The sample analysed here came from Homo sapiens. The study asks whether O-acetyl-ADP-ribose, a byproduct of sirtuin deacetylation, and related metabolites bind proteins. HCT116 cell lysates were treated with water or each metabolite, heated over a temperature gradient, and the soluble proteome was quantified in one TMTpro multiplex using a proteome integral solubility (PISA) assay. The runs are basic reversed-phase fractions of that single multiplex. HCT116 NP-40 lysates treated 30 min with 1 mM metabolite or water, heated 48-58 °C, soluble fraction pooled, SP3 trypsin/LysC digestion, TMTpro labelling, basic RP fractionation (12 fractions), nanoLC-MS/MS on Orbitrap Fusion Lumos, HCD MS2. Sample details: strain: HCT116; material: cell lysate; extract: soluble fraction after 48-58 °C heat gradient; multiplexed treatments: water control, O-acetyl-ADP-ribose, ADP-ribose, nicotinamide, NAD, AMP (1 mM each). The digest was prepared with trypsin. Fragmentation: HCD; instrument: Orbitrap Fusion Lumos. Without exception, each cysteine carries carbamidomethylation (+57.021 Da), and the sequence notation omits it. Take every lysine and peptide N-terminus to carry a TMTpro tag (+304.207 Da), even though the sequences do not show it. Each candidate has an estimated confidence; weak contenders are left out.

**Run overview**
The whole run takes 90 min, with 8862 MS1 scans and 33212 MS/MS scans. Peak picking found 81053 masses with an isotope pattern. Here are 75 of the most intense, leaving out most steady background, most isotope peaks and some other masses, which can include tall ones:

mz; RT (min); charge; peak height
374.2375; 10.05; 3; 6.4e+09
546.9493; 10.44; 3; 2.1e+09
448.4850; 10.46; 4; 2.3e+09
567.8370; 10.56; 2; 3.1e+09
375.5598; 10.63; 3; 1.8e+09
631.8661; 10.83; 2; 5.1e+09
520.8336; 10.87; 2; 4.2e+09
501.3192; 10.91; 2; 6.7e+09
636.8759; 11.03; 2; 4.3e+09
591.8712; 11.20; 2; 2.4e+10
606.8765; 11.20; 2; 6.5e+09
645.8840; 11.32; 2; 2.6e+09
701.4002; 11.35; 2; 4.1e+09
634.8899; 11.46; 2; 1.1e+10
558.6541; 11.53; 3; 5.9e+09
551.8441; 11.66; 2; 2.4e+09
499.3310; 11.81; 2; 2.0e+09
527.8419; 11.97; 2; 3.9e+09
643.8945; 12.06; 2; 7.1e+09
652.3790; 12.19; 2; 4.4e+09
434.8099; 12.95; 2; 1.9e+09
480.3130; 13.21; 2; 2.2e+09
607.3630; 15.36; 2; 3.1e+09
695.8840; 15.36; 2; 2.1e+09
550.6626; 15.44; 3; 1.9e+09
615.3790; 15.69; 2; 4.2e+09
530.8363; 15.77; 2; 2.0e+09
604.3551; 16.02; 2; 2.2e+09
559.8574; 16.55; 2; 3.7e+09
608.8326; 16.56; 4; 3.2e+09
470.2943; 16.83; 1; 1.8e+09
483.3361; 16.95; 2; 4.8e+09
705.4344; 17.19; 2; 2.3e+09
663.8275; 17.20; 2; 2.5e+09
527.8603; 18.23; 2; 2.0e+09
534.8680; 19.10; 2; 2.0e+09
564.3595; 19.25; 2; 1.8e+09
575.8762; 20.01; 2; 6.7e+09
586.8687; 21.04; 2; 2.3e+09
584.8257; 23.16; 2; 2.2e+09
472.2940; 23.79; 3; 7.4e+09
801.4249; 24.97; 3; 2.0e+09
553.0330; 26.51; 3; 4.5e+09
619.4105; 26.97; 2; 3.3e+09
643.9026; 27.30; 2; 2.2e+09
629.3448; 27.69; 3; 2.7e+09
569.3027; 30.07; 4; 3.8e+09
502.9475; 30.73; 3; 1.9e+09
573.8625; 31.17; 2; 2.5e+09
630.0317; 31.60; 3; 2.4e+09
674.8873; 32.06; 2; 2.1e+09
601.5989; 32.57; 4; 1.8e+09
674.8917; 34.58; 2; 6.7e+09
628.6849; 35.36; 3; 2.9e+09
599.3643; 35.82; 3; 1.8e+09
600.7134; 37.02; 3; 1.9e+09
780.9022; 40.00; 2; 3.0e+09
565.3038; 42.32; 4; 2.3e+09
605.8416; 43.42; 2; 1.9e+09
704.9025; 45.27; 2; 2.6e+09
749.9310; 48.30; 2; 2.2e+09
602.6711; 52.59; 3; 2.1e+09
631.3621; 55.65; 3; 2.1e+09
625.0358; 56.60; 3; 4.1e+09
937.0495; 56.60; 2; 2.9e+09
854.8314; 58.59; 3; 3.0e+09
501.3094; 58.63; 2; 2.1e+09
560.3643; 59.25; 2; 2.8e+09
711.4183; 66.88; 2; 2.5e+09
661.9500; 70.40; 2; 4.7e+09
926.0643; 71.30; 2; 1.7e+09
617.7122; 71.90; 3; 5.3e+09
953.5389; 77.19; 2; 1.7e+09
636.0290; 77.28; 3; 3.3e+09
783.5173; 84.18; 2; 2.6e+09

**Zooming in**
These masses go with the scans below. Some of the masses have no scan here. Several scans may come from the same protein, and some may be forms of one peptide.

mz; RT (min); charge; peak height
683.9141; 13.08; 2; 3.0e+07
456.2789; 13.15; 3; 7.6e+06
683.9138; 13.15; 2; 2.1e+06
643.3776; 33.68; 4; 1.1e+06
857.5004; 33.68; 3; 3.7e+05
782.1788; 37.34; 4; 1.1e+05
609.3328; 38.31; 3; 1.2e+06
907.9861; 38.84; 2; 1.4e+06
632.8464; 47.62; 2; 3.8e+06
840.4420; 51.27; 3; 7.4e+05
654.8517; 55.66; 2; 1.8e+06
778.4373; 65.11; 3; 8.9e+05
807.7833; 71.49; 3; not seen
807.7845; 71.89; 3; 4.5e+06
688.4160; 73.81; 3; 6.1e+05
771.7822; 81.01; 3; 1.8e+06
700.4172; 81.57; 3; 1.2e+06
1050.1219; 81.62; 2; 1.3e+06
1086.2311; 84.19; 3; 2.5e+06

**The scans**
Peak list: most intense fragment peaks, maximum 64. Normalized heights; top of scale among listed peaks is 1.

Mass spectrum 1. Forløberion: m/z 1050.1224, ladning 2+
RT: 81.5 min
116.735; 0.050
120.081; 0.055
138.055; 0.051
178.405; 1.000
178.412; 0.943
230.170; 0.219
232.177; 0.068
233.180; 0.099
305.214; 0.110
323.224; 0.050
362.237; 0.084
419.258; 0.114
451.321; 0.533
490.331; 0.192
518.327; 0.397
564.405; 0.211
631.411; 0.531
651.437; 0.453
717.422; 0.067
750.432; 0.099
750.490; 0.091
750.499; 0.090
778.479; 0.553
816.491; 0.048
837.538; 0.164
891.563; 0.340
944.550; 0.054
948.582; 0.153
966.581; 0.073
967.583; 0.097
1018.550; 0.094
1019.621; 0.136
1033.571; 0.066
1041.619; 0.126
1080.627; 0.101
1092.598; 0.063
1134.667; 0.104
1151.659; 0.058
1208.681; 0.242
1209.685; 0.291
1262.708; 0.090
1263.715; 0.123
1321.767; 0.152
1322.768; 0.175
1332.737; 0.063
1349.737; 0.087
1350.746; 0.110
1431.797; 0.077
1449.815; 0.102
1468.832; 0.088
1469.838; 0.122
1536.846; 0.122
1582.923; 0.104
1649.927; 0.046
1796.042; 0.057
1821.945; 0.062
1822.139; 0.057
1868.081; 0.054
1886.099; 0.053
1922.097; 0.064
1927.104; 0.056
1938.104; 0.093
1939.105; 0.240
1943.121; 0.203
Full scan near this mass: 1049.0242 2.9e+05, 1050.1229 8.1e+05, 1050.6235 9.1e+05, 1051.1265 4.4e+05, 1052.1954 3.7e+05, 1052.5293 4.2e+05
Interpretation: GGVLFIGANESVSLK, very high, 99%
Explained peaks:
y1 451.321
y2 564.405
y3 651.437
y4 750.499
y5 837.538
y6 966.581
y7 1080.627
y8 1151.659
y9 1208.681
y10 1321.767
y11 1468.832
b1 362.237
b2 419.258
b3 518.327
b4 631.411
b5 778.479
b6 891.563
b7 948.582
b8 1019.621
b10 1262.708
b11 1349.737
a3 490.331
p-NH3++ 1041.619
imm(F) 120.081
intact tag 305.214
y9 13C 1209.685
b10 13C 1263.715
y10 13C 1322.768
b11 13C 1350.746
y11 13C 1469.838

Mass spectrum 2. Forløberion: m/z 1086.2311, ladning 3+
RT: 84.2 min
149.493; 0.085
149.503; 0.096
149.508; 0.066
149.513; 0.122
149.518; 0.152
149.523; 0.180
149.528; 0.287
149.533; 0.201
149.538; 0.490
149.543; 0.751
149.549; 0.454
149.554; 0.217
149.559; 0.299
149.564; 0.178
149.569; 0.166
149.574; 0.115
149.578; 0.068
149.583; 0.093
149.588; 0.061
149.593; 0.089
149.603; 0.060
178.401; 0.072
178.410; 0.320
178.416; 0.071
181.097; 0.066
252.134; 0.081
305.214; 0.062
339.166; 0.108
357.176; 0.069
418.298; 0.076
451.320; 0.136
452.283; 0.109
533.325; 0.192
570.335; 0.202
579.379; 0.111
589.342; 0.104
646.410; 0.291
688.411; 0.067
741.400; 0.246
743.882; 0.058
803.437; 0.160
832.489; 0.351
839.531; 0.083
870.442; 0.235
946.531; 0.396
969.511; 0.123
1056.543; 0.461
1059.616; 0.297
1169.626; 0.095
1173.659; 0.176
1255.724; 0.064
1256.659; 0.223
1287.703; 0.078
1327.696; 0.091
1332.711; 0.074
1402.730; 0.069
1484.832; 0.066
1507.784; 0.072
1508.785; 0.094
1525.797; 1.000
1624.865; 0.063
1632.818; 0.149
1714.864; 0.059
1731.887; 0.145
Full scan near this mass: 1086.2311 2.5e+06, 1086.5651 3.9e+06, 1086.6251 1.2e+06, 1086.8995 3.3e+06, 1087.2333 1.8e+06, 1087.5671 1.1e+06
Interpretation: LDLWNLNNDTEVPTASISVEGNPALNR, very high, 99%
Explained peaks:
y5 570.335
y7 741.400
y8 870.442
y9 969.511
y10 1056.543
y11 1169.626
y12 1256.659
y13 1327.696
y15 1525.797
y16 1624.865
b1 418.298
b2 533.325
b3 646.410
b4 832.489
b5 946.531
b6 1059.616
b7 1173.659
b8 1287.703
b9 1402.730
b11 1632.818
b12 1731.887
y15-H2O 1507.784
b12-NH3 1714.864
internal-PTAS 357.176
intact tag 305.214
y15-H2O 13C 1508.785

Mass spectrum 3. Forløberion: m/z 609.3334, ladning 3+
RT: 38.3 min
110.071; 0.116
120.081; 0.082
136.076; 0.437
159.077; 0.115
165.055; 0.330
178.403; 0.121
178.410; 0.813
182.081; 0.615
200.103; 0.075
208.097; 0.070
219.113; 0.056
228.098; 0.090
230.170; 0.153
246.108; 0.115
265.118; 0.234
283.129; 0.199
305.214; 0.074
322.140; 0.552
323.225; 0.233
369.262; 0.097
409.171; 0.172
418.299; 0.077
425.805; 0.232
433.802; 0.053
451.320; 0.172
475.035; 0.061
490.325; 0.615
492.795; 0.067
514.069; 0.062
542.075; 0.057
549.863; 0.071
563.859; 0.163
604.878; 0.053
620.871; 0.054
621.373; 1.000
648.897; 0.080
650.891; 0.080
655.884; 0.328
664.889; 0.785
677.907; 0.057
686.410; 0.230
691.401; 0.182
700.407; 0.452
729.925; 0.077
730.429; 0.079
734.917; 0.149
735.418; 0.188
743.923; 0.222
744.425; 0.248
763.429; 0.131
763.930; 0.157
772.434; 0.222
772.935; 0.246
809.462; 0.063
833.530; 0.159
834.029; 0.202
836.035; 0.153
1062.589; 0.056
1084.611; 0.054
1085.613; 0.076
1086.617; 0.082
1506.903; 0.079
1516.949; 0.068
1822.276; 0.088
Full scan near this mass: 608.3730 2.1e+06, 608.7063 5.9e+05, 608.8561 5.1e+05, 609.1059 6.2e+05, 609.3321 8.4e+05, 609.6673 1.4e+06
Interpretation: KIEFDSASGTY, very high, 99%
Explained peaks:
y1 182.081
y2 283.129
b1++ 369.262
b2++ 425.805
b3++ 490.325
b4++ 563.859
b5++ 621.373
b6++ 664.889
b7++ 700.407
b8++ 743.923
b9++ 772.434
y2-H2O 265.118
y3-H2O 322.140
y4-H2O 409.171
b6-H2O++ 655.884
b7-H2O++ 691.401
b8-H2O++ 734.917
b9-H2O++ 763.429
internal-SA 159.077
internal-SAS-H2O 228.098
internal-SAS 246.108
imm(F) 120.081
imm(Y) 136.076
intact tag 305.214
b8-H2O++ 13C 735.418
b8++ 13C 744.425
b9-H2O++ 13C 763.930
b9++ 13C 772.935

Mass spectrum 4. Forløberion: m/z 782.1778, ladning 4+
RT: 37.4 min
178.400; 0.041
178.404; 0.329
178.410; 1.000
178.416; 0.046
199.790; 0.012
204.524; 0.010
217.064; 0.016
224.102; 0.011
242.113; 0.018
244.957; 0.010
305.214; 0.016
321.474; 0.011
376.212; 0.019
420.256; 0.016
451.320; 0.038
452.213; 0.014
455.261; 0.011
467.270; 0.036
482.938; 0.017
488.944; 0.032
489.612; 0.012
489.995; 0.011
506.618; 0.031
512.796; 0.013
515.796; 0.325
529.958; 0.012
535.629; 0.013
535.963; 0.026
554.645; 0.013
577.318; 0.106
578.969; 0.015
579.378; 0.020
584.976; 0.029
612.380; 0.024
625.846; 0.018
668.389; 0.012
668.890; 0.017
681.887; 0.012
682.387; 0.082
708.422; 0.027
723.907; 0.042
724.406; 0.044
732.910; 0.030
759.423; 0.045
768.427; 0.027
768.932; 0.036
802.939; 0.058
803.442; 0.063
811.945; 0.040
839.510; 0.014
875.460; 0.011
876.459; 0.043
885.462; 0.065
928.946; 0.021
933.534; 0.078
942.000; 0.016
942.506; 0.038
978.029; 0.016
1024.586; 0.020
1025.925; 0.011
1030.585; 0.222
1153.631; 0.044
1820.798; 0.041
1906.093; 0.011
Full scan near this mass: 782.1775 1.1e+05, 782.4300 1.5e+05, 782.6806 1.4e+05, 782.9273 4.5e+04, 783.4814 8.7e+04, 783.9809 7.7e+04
Interpretation: AVHVQGQEPLTASM(ox)LAAAPPQEQK, very high, 99%
Explained peaks:
y1 451.320
y2 579.378
y3 708.422
y5 933.534
y5++ 467.270
y6 1030.585
y6++ 515.796
b3 612.380
b5 839.510
b5++ 420.256
b7 1024.586
b7++ 512.796
b8 1153.631
b8++ 577.318
b9++ 625.846
b10++ 682.387
b11++ 732.910
b12++ 768.427
b13++ 811.945
b14++ 885.462
b15++ 942.000
y16-H2O++ 978.029
b11-H2O++ 723.907
b12-H2O++ 759.423
b13-H2O++ 802.939
b14-H2O++ 876.459
internal-PPQE 452.213
intact tag 305.214
b11-H2O++ 13C 724.406
b12++ 13C 768.932
b13-H2O++ 13C 803.442

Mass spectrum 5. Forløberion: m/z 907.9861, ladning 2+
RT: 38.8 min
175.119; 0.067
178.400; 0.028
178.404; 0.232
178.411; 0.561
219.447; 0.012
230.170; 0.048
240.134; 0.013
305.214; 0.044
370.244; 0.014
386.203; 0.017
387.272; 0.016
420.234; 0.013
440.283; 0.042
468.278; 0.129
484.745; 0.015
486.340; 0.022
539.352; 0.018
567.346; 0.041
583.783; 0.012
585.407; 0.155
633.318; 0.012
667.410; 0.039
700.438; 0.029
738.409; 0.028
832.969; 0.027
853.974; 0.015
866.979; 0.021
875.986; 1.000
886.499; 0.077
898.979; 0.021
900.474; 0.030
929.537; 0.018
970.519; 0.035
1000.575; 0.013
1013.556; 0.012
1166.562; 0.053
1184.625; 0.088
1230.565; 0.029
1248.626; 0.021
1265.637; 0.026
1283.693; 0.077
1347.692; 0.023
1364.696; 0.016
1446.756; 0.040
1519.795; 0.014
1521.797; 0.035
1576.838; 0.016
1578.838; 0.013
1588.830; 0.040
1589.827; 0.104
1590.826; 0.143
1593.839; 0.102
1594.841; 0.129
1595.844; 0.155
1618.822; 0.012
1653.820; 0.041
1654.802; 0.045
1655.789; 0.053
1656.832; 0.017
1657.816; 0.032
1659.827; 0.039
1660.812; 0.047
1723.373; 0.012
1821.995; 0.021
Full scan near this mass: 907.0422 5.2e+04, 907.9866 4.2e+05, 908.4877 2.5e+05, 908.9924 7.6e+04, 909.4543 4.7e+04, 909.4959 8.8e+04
Interpretation: YVGNTM(ox)EDVVLVR, very high, 99%
Explained peaks:
y1 175.119
y3 387.272
y4 486.340
y5 585.407
y6 700.438
y11 1248.626
y12 1347.692
b1 468.278
b2 567.346
b4 738.409
b8 1230.565
y3-NH3 370.244
y9-CH4SO 1013.556
y11-CH4SO 1184.625
y12-CH4SO 1283.693
b8-CH4SO 1166.562
b9-CH4SO 1265.637
b10-CH4SO 1364.696
a1 440.283
a2 539.352
p-CH4SO++ 875.986
p-H2O++ 898.979
intact tag 305.214

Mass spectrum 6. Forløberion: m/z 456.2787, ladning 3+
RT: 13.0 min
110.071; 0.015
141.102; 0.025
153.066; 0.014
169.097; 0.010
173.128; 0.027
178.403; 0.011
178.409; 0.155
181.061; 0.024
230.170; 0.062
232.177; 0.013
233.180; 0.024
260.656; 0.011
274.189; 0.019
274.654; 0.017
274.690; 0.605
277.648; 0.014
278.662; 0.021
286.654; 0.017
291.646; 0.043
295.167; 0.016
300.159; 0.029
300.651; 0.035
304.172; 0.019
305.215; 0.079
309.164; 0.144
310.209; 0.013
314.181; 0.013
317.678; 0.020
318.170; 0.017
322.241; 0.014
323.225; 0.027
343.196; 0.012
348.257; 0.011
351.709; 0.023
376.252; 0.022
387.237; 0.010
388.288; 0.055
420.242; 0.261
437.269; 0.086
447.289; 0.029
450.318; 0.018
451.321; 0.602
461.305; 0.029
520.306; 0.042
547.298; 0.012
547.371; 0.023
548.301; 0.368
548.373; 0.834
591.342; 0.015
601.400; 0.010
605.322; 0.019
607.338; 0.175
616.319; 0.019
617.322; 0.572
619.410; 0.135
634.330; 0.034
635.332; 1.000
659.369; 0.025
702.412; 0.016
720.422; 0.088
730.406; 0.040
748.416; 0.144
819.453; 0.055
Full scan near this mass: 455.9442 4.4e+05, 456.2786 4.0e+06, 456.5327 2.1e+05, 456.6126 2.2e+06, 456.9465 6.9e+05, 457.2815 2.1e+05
Interpretation: DQSIAPK, very high, 98%
Explained peaks:
y1 451.321
y2 548.373
y2++ 274.690
y3 619.410
y3++ 310.209
b1 420.242
b2 548.301
b3 635.332
b4 748.416
b5 819.453
y3-H2O 601.400
b3-H2O 617.322
b4-H2O 730.406
a2 520.306
a3 607.338
a4 720.422
internal-AP-CO 141.102
internal-AP 169.097
intact tag 305.215

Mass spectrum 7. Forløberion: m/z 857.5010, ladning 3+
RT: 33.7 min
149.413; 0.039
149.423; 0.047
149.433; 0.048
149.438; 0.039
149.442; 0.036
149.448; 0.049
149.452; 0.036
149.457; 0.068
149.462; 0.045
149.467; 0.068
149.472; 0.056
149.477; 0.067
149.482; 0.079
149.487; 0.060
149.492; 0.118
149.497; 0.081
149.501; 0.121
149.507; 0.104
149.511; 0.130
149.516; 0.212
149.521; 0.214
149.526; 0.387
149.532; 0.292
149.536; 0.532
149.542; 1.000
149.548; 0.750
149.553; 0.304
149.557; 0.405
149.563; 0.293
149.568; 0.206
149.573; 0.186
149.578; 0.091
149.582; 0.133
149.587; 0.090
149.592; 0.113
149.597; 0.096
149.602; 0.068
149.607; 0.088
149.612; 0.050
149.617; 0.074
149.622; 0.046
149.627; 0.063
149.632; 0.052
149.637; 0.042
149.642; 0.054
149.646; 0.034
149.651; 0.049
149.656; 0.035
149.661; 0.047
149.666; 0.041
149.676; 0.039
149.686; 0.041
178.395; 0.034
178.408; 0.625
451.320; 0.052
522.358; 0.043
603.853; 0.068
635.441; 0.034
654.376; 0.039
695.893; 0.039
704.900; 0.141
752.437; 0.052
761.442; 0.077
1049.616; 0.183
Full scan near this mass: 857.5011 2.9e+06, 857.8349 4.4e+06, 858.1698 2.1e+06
Interpretation: QKPEDTTIPSTELAK, high, 85%; none of these, very low, 15%
Explained peaks:
y1 451.320
y2 522.358
y3 635.441
y7 1049.616
b5++ 603.853
b6++ 654.376
b7++ 704.900
b8++ 761.442
b7-H2O++ 695.893
b8-H2O++ 752.437

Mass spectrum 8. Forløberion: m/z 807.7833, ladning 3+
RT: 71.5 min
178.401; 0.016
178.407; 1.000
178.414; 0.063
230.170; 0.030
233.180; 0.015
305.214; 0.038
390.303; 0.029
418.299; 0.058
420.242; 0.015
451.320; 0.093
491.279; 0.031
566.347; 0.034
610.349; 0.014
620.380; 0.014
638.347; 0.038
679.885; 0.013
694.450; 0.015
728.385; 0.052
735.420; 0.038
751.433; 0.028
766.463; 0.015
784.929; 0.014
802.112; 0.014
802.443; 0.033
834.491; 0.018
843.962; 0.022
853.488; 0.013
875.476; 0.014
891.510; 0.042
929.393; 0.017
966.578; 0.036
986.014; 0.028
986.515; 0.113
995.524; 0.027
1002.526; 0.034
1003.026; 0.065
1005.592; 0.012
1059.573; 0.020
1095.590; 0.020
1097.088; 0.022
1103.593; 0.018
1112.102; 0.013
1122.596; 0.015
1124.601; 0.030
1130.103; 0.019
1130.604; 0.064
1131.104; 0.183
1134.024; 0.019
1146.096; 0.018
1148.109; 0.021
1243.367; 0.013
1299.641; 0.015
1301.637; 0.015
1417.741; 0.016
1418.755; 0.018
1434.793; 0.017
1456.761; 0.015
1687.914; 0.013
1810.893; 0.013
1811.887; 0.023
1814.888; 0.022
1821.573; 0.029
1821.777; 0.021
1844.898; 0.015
Interpretation: ISTEVGITNVDLSTVDK + a sodium ion in place of a proton (+21.982 Da) (site open), high, 90%
Explained peaks:
y1 451.320
y2 566.347
y4 766.463
y5 853.488
y6 966.578
y7 1103.593
y10 1417.741
y13++ 843.962
y16++ 1002.526
b1 418.299
b4 735.420
b5 834.491
b6 891.510
a1 390.303
p-NH3+++ 802.112
intact tag 305.214
p-NH3+++ 13C 802.443
y16++ 13C 1003.026
y10 13C 1418.755

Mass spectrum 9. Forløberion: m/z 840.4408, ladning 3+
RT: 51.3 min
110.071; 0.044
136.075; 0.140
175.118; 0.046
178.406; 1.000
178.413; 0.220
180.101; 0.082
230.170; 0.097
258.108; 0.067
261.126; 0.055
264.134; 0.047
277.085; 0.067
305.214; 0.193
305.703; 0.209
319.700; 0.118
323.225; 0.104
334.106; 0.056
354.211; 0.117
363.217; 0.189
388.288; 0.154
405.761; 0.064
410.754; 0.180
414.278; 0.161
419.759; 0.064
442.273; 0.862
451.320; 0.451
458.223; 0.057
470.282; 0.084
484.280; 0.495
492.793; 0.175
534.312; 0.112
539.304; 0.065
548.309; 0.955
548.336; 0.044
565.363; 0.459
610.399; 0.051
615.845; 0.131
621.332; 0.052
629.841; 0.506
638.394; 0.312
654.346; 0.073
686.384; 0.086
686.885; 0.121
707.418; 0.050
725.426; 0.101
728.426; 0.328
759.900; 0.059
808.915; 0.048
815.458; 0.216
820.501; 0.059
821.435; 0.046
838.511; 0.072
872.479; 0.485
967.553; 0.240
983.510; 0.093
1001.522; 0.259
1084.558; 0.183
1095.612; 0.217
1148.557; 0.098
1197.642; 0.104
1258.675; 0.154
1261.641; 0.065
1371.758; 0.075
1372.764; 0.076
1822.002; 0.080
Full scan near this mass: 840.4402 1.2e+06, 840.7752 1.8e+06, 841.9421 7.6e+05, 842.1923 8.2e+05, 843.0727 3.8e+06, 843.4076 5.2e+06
Interpretation: HPVSLEQYLM(ox)EGSYNK, very high, 99%
Explained peaks:
y1 451.320
y2 565.363
y3 728.426
y4 815.458
y5 872.479
y6 1001.522
y7 1148.557
y8 1261.641
b1 442.273
b3 638.394
b3++ 319.700
b4 725.426
b4++ 363.217
b5 838.511
b5++ 419.759
b6 967.553
b6++ 484.280
b7 1095.612
b7++ 548.309
b8 1258.675
b8++ 629.841
b9 1371.758
b9++ 686.384
b10++ 759.900
y2-NH3 548.336
y6-H2O 983.510
y7-CH4SO 1084.558
y8-CH4SO 1197.642
b4-H2O 707.418
b4-H2O++ 354.211
b5-H2O 820.501
b5-H2O++ 410.754
b7-H2O++ 539.304
b8-NH3++ 621.332
a1 414.278
a3 610.399
internal-EQ 258.108
internal-LM(ox) 261.126
internal-M(ox)E 277.085
internal-M(ox)EG 334.106
internal-SLEQ 458.223
internal-PVSLEQ 654.346
imm(H) 110.071
imm(Y) 136.075
intact tag 305.214
b9++ 13C 686.885
b9 13C 1372.764

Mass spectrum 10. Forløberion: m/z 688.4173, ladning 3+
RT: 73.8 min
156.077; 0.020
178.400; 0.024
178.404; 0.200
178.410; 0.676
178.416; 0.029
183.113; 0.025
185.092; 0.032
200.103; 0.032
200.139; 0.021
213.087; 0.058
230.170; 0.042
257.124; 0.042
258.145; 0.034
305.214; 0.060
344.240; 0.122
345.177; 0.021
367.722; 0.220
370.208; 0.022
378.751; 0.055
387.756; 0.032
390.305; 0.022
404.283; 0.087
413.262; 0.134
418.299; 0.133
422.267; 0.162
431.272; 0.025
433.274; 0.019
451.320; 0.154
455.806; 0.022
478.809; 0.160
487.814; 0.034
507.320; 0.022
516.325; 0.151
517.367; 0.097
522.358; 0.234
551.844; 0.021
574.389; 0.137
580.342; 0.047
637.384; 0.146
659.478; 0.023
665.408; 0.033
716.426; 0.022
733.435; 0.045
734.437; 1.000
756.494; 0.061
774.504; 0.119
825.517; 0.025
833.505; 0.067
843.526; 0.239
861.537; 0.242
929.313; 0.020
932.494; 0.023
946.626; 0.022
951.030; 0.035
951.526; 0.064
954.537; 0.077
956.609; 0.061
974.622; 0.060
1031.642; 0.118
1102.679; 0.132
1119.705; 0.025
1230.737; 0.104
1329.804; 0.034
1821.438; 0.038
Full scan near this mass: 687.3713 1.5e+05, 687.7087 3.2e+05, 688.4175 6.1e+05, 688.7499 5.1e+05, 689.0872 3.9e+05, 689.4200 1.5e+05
Interpretation: IVGLSSLGAQVPDAK, very high, 99%
Explained peaks:
y1 451.320
y2 522.358
y3 637.384
y4 734.437
y4++ 367.722
y5 833.505
b1 418.299
b2 517.367
b3 574.389
b5 774.504
b6 861.537
b7 974.622
b8 1031.642
b9 1102.679
b10 1230.737
b11 1329.804
y4-H2O 716.426
b5-H2O 756.494
b6-H2O 843.526
b7-H2O 956.609
a1 390.305
a7 946.626
internal-PD-CO 185.092
internal-AQ 200.103
internal-PD 213.087
internal-GAQ 257.124
internal-GLS 258.145
internal-GLSS 345.177
internal-LGAQ 370.208
intact tag 305.214

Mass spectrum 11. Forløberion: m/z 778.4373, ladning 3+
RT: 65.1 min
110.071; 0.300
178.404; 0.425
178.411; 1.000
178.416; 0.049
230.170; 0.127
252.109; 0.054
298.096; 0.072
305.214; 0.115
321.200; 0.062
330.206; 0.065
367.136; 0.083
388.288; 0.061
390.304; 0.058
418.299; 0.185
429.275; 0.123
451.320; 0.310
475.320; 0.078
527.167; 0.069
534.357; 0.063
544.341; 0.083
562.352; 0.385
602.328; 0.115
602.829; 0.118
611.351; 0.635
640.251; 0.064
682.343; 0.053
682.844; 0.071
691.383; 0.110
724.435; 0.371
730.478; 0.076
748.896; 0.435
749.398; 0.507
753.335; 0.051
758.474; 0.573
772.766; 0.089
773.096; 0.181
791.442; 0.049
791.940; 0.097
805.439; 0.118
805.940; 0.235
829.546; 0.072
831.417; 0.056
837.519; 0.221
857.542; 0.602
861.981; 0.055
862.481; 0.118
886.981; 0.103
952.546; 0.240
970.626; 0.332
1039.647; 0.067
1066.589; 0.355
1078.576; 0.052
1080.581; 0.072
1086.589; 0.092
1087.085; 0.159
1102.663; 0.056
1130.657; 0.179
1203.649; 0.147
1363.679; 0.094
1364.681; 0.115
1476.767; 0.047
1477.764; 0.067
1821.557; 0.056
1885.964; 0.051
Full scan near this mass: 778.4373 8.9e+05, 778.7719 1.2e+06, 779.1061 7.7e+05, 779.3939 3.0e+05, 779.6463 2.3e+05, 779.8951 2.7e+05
Interpretation: LGSPVVLCHNDLLCK, very high, 99%
Explained peaks:
y1 451.320
y2 611.351
y3 724.435
y4 837.519
y5 952.546
y6 1066.589
y7 1203.649
y7++ 602.328
y8 1363.679
y8++ 682.343
y9 1476.767
b1 418.299
b2 475.320
b3 562.352
b5 758.474
b6 857.542
b7 970.626
b8 1130.657
b10++ 691.383
b11++ 748.896
b12++ 805.439
b13++ 861.981
b3-H2O 544.341
a1 390.304
a3 534.357
a5 730.478
a6 829.546
a8 1102.663
p-NH3+++ 772.766
internal-HN 252.109
internal-CH 298.096
internal-HND 367.136
internal-CHND 527.167
imm(H) 110.071
intact tag 305.214
y7++ 13C 602.829
y8++ 13C 682.844
b11++ 13C 749.398
p-NH3+++ 13C 773.096
y8 13C 1364.681
y9 13C 1477.764

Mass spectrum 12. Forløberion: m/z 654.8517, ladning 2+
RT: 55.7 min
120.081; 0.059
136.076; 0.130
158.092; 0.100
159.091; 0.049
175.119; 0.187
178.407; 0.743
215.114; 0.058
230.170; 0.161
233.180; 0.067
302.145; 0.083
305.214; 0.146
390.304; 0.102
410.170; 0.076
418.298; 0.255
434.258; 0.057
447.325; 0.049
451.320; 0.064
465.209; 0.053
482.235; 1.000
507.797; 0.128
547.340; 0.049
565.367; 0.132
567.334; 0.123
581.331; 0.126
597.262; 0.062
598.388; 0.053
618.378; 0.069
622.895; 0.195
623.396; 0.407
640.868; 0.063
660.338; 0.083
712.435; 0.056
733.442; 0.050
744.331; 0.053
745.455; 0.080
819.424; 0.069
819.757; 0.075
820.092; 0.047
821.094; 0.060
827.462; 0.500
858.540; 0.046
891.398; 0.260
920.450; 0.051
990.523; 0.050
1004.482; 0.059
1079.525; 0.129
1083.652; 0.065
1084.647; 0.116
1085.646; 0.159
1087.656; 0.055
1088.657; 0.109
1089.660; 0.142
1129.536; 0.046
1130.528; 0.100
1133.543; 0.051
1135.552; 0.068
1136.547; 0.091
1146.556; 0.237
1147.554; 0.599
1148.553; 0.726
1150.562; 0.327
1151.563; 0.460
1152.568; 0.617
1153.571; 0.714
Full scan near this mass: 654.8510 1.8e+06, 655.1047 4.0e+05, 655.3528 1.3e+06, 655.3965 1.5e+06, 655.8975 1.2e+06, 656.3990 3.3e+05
Interpretation: IFFDYSGR, very high, 99%
Explained peaks:
y1 175.119
y4 482.235
y5 597.262
y6 744.331
y7 891.398
b1 418.298
b2 565.367
b3 712.435
b4 827.462
b5 990.523
y1-NH3 158.092
y2-NH3 215.114
y3-NH3 302.145
y4-NH3 465.209
a1 390.304
internal-FFD 410.170
imm(F) 120.081
imm(Y) 136.076
intact tag 305.214

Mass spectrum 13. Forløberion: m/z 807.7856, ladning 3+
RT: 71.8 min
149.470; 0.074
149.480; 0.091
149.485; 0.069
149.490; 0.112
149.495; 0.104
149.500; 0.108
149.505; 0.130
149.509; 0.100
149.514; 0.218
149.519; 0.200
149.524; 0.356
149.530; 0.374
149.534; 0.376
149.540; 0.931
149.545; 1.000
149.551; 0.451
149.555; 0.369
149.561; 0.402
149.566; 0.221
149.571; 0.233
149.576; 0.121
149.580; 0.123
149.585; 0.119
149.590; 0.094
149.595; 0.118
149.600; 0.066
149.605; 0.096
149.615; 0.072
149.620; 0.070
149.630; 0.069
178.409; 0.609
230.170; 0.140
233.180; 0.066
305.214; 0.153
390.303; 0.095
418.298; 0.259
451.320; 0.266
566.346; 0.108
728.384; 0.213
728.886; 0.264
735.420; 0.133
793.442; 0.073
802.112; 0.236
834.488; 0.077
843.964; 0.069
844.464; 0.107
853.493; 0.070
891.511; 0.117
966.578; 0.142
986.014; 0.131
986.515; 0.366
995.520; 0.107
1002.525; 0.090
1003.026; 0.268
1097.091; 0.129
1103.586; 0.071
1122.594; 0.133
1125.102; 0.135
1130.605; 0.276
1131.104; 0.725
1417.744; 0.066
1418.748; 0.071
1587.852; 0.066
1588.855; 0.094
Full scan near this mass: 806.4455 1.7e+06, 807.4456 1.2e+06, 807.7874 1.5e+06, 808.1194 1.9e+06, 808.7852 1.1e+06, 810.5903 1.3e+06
Interpretation: ISTEVGITNVDLSTVDK plus a sodium ion in place of a proton (+21.982 Da), site not determined, low, 40%; none of these, low, 60%
Explained peaks:
y1 451.320
y2 566.346
y5 853.493
y6 966.578
y7 1103.586
y10 1417.744
y12 1587.852
y13++ 843.964
y16++ 1002.525
b1 418.298
b4 735.420
b5 834.488
b6 891.511
a1 390.303
p-NH3+++ 802.112
intact tag 305.214
y13++ 13C 844.464
y10 13C 1418.748
y12 13C 1588.855

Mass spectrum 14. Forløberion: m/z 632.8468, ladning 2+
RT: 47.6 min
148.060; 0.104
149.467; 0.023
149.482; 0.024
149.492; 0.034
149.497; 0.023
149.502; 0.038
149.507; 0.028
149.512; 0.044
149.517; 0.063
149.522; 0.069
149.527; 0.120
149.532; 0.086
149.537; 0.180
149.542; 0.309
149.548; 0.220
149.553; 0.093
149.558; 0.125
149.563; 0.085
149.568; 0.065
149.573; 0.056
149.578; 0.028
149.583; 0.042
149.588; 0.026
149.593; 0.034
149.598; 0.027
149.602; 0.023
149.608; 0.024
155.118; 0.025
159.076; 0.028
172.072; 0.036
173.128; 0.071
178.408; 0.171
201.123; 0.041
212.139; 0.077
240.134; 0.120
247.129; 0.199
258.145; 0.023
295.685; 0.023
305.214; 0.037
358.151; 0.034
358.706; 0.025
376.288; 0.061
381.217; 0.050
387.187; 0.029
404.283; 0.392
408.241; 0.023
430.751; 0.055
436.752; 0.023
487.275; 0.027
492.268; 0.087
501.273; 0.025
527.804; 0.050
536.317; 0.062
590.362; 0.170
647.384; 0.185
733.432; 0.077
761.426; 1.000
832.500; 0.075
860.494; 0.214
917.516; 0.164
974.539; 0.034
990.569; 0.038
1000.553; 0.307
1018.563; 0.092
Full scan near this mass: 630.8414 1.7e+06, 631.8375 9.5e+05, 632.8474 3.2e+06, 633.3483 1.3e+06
Interpretation: VWGNVGTVE, very high, 99%
Explained peaks:
y1 148.060
y2 247.129
b1 404.283
b2 590.362
b3 647.384
b4 761.426
b5 860.494
b6 917.516
b7 1018.563
y4-H2O 387.187
b7-H2O 1000.553
a1 376.288
a4 733.432
a5 832.500
a7 990.569
internal-GT 159.076
internal-GN 172.072
internal-TV-CO 173.128
internal-TV 201.123
internal-VGT-H2O 240.134
internal-VGT 258.145
internal-WGN 358.151
intact tag 305.214

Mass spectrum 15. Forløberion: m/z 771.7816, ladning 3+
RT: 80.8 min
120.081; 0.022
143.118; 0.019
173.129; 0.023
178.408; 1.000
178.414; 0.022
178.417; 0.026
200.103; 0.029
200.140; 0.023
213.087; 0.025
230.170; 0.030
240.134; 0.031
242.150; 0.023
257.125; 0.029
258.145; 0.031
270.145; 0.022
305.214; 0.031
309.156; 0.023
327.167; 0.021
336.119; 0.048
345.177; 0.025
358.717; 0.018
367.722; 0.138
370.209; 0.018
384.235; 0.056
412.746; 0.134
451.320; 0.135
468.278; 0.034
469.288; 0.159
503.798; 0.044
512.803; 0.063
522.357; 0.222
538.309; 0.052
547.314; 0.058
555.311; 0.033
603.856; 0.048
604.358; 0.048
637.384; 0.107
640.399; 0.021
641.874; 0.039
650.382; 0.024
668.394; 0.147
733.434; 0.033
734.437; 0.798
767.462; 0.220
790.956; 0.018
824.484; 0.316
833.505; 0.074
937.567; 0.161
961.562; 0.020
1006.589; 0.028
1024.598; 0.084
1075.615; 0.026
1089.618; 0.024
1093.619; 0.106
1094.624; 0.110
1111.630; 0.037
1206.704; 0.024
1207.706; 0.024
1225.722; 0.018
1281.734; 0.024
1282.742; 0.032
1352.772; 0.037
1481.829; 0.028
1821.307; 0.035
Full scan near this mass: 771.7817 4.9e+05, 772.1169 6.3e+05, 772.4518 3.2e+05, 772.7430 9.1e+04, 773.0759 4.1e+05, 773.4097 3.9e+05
Relative to scan 10, this peptide measures about 250.09 Da heavier. Recurring here: that scan's y1, y2, y3, y4, y4++ and y5. Moved by the same mass: that scan's b1 to 668.394 (b3 here), b2 to 767.462 (b4 here), b3 to 824.484 (b5 here), b5 to 1024.598 (b7 here), b6 to 1111.630 (b8 here).
Interpretation: YSIVGLSSLGAQVPDAK, very high, 99%
Explained peaks:
y1 451.320
y2 522.357
y3 637.384
y4 734.437
y4++ 367.722
y5 833.505
y6 961.562
y8 1089.618
b1 468.278
b2 555.311
b3 668.394
b4 767.462
b5 824.484
b6 937.567
b7 1024.598
b8 1111.630
b10 1281.734
b11 1352.772
y4-H2O++ 358.717
b3-H2O 650.382
b7-H2O 1006.589
b8-H2O 1093.619
b9-H2O 1206.704
a3 640.399
internal-AQ 200.103
internal-PD 213.087
internal-GLS-H2O 240.134
internal-LGA 242.150
internal-GAQ 257.125
internal-GLS 258.145
internal-GLSS 345.177
internal-LGAQ 370.209
intact tag 305.214
b8-H2O 13C 1094.624
b9-H2O 13C 1207.706
b10 13C 1282.742

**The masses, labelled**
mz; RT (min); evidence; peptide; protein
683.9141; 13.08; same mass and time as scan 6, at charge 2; DQSIAPK; RPN2
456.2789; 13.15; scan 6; DQSIAPK; RPN2
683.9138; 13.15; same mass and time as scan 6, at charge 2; DQSIAPK; RPN2
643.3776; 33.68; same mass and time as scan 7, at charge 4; QKPEDTTIPSTELAK; PSMD8
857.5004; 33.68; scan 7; QKPEDTTIPSTELAK; PSMD8
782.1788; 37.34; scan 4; AVHVQGQEPLTASM(ox)LAAAPPQEQK; PABPC4
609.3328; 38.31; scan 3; KIEFDSASGTY; RPN2
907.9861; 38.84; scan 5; YVGNTM(ox)EDVVLVR; ETNK1
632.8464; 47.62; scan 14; VWGNVGTVE; SYNCRIP
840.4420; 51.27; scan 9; HPVSLEQYLM(ox)EGSYNK; PSMD8
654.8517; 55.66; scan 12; IFFDYSGR; DYNC1I2 (or a close relative)
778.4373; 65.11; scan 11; LGSPVVLCHNDLLCK; ETNK1
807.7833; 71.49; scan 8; ISTEVGITNVDLSTVDK with a sodium ion in place of a proton (+21.982 Da); the site is not settled; RPN2
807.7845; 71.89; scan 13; ISTEVGITNVDLSTVDK plus a sodium ion in place of a proton (+21.982 Da), site not determined (only a guess); RPN2, if the peptide is right
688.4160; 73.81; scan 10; IVGLSSLGAQVPDAK; RPN2
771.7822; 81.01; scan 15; YSIVGLSSLGAQVPDAK; RPN2
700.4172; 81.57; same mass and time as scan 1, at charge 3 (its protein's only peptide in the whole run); GGVLFIGANESVSLK; MPI (rests on one peptide)
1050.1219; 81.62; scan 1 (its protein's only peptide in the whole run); GGVLFIGANESVSLK; MPI (rests on one peptide)
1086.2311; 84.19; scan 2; LDLWNLNNDTEVPTASISVEGNPALNR; DYNC1I2 (or a close relative)

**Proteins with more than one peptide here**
- Scans 2 and 12: 2 peptides of Isoform 2B of Cytoplasmic dynein 1 intermediate chain 2 (DYNC1I2, Q13409-2). These scans cover residues 237-244 and 543-569 of its 632 residues. Each could also come from a close relative.
- Scans 3, 6, 8, 10 and 15: 5 peptides of Dolichyl-diphosphooligosaccharide--protein glycosyltransferase subunit 2 (RPN2, P04844). These scans cover residues 53-69, 369-392 and 469-479 of its 631 residues. Scan 13 may belong here too.
- Scans 5 and 11: 2 peptides of Ethanolamine kinase 1 (ETNK1, Q9HBU6). These scans cover residues 155-167 and 300-314 of its 452 residues.
- Scans 7 and 9: 2 peptides of 26S proteasome non-ATPase regulatory subunit 8 (PSMD8, P48556). These scans cover residues 228-243 and 323-337 of its 350 residues.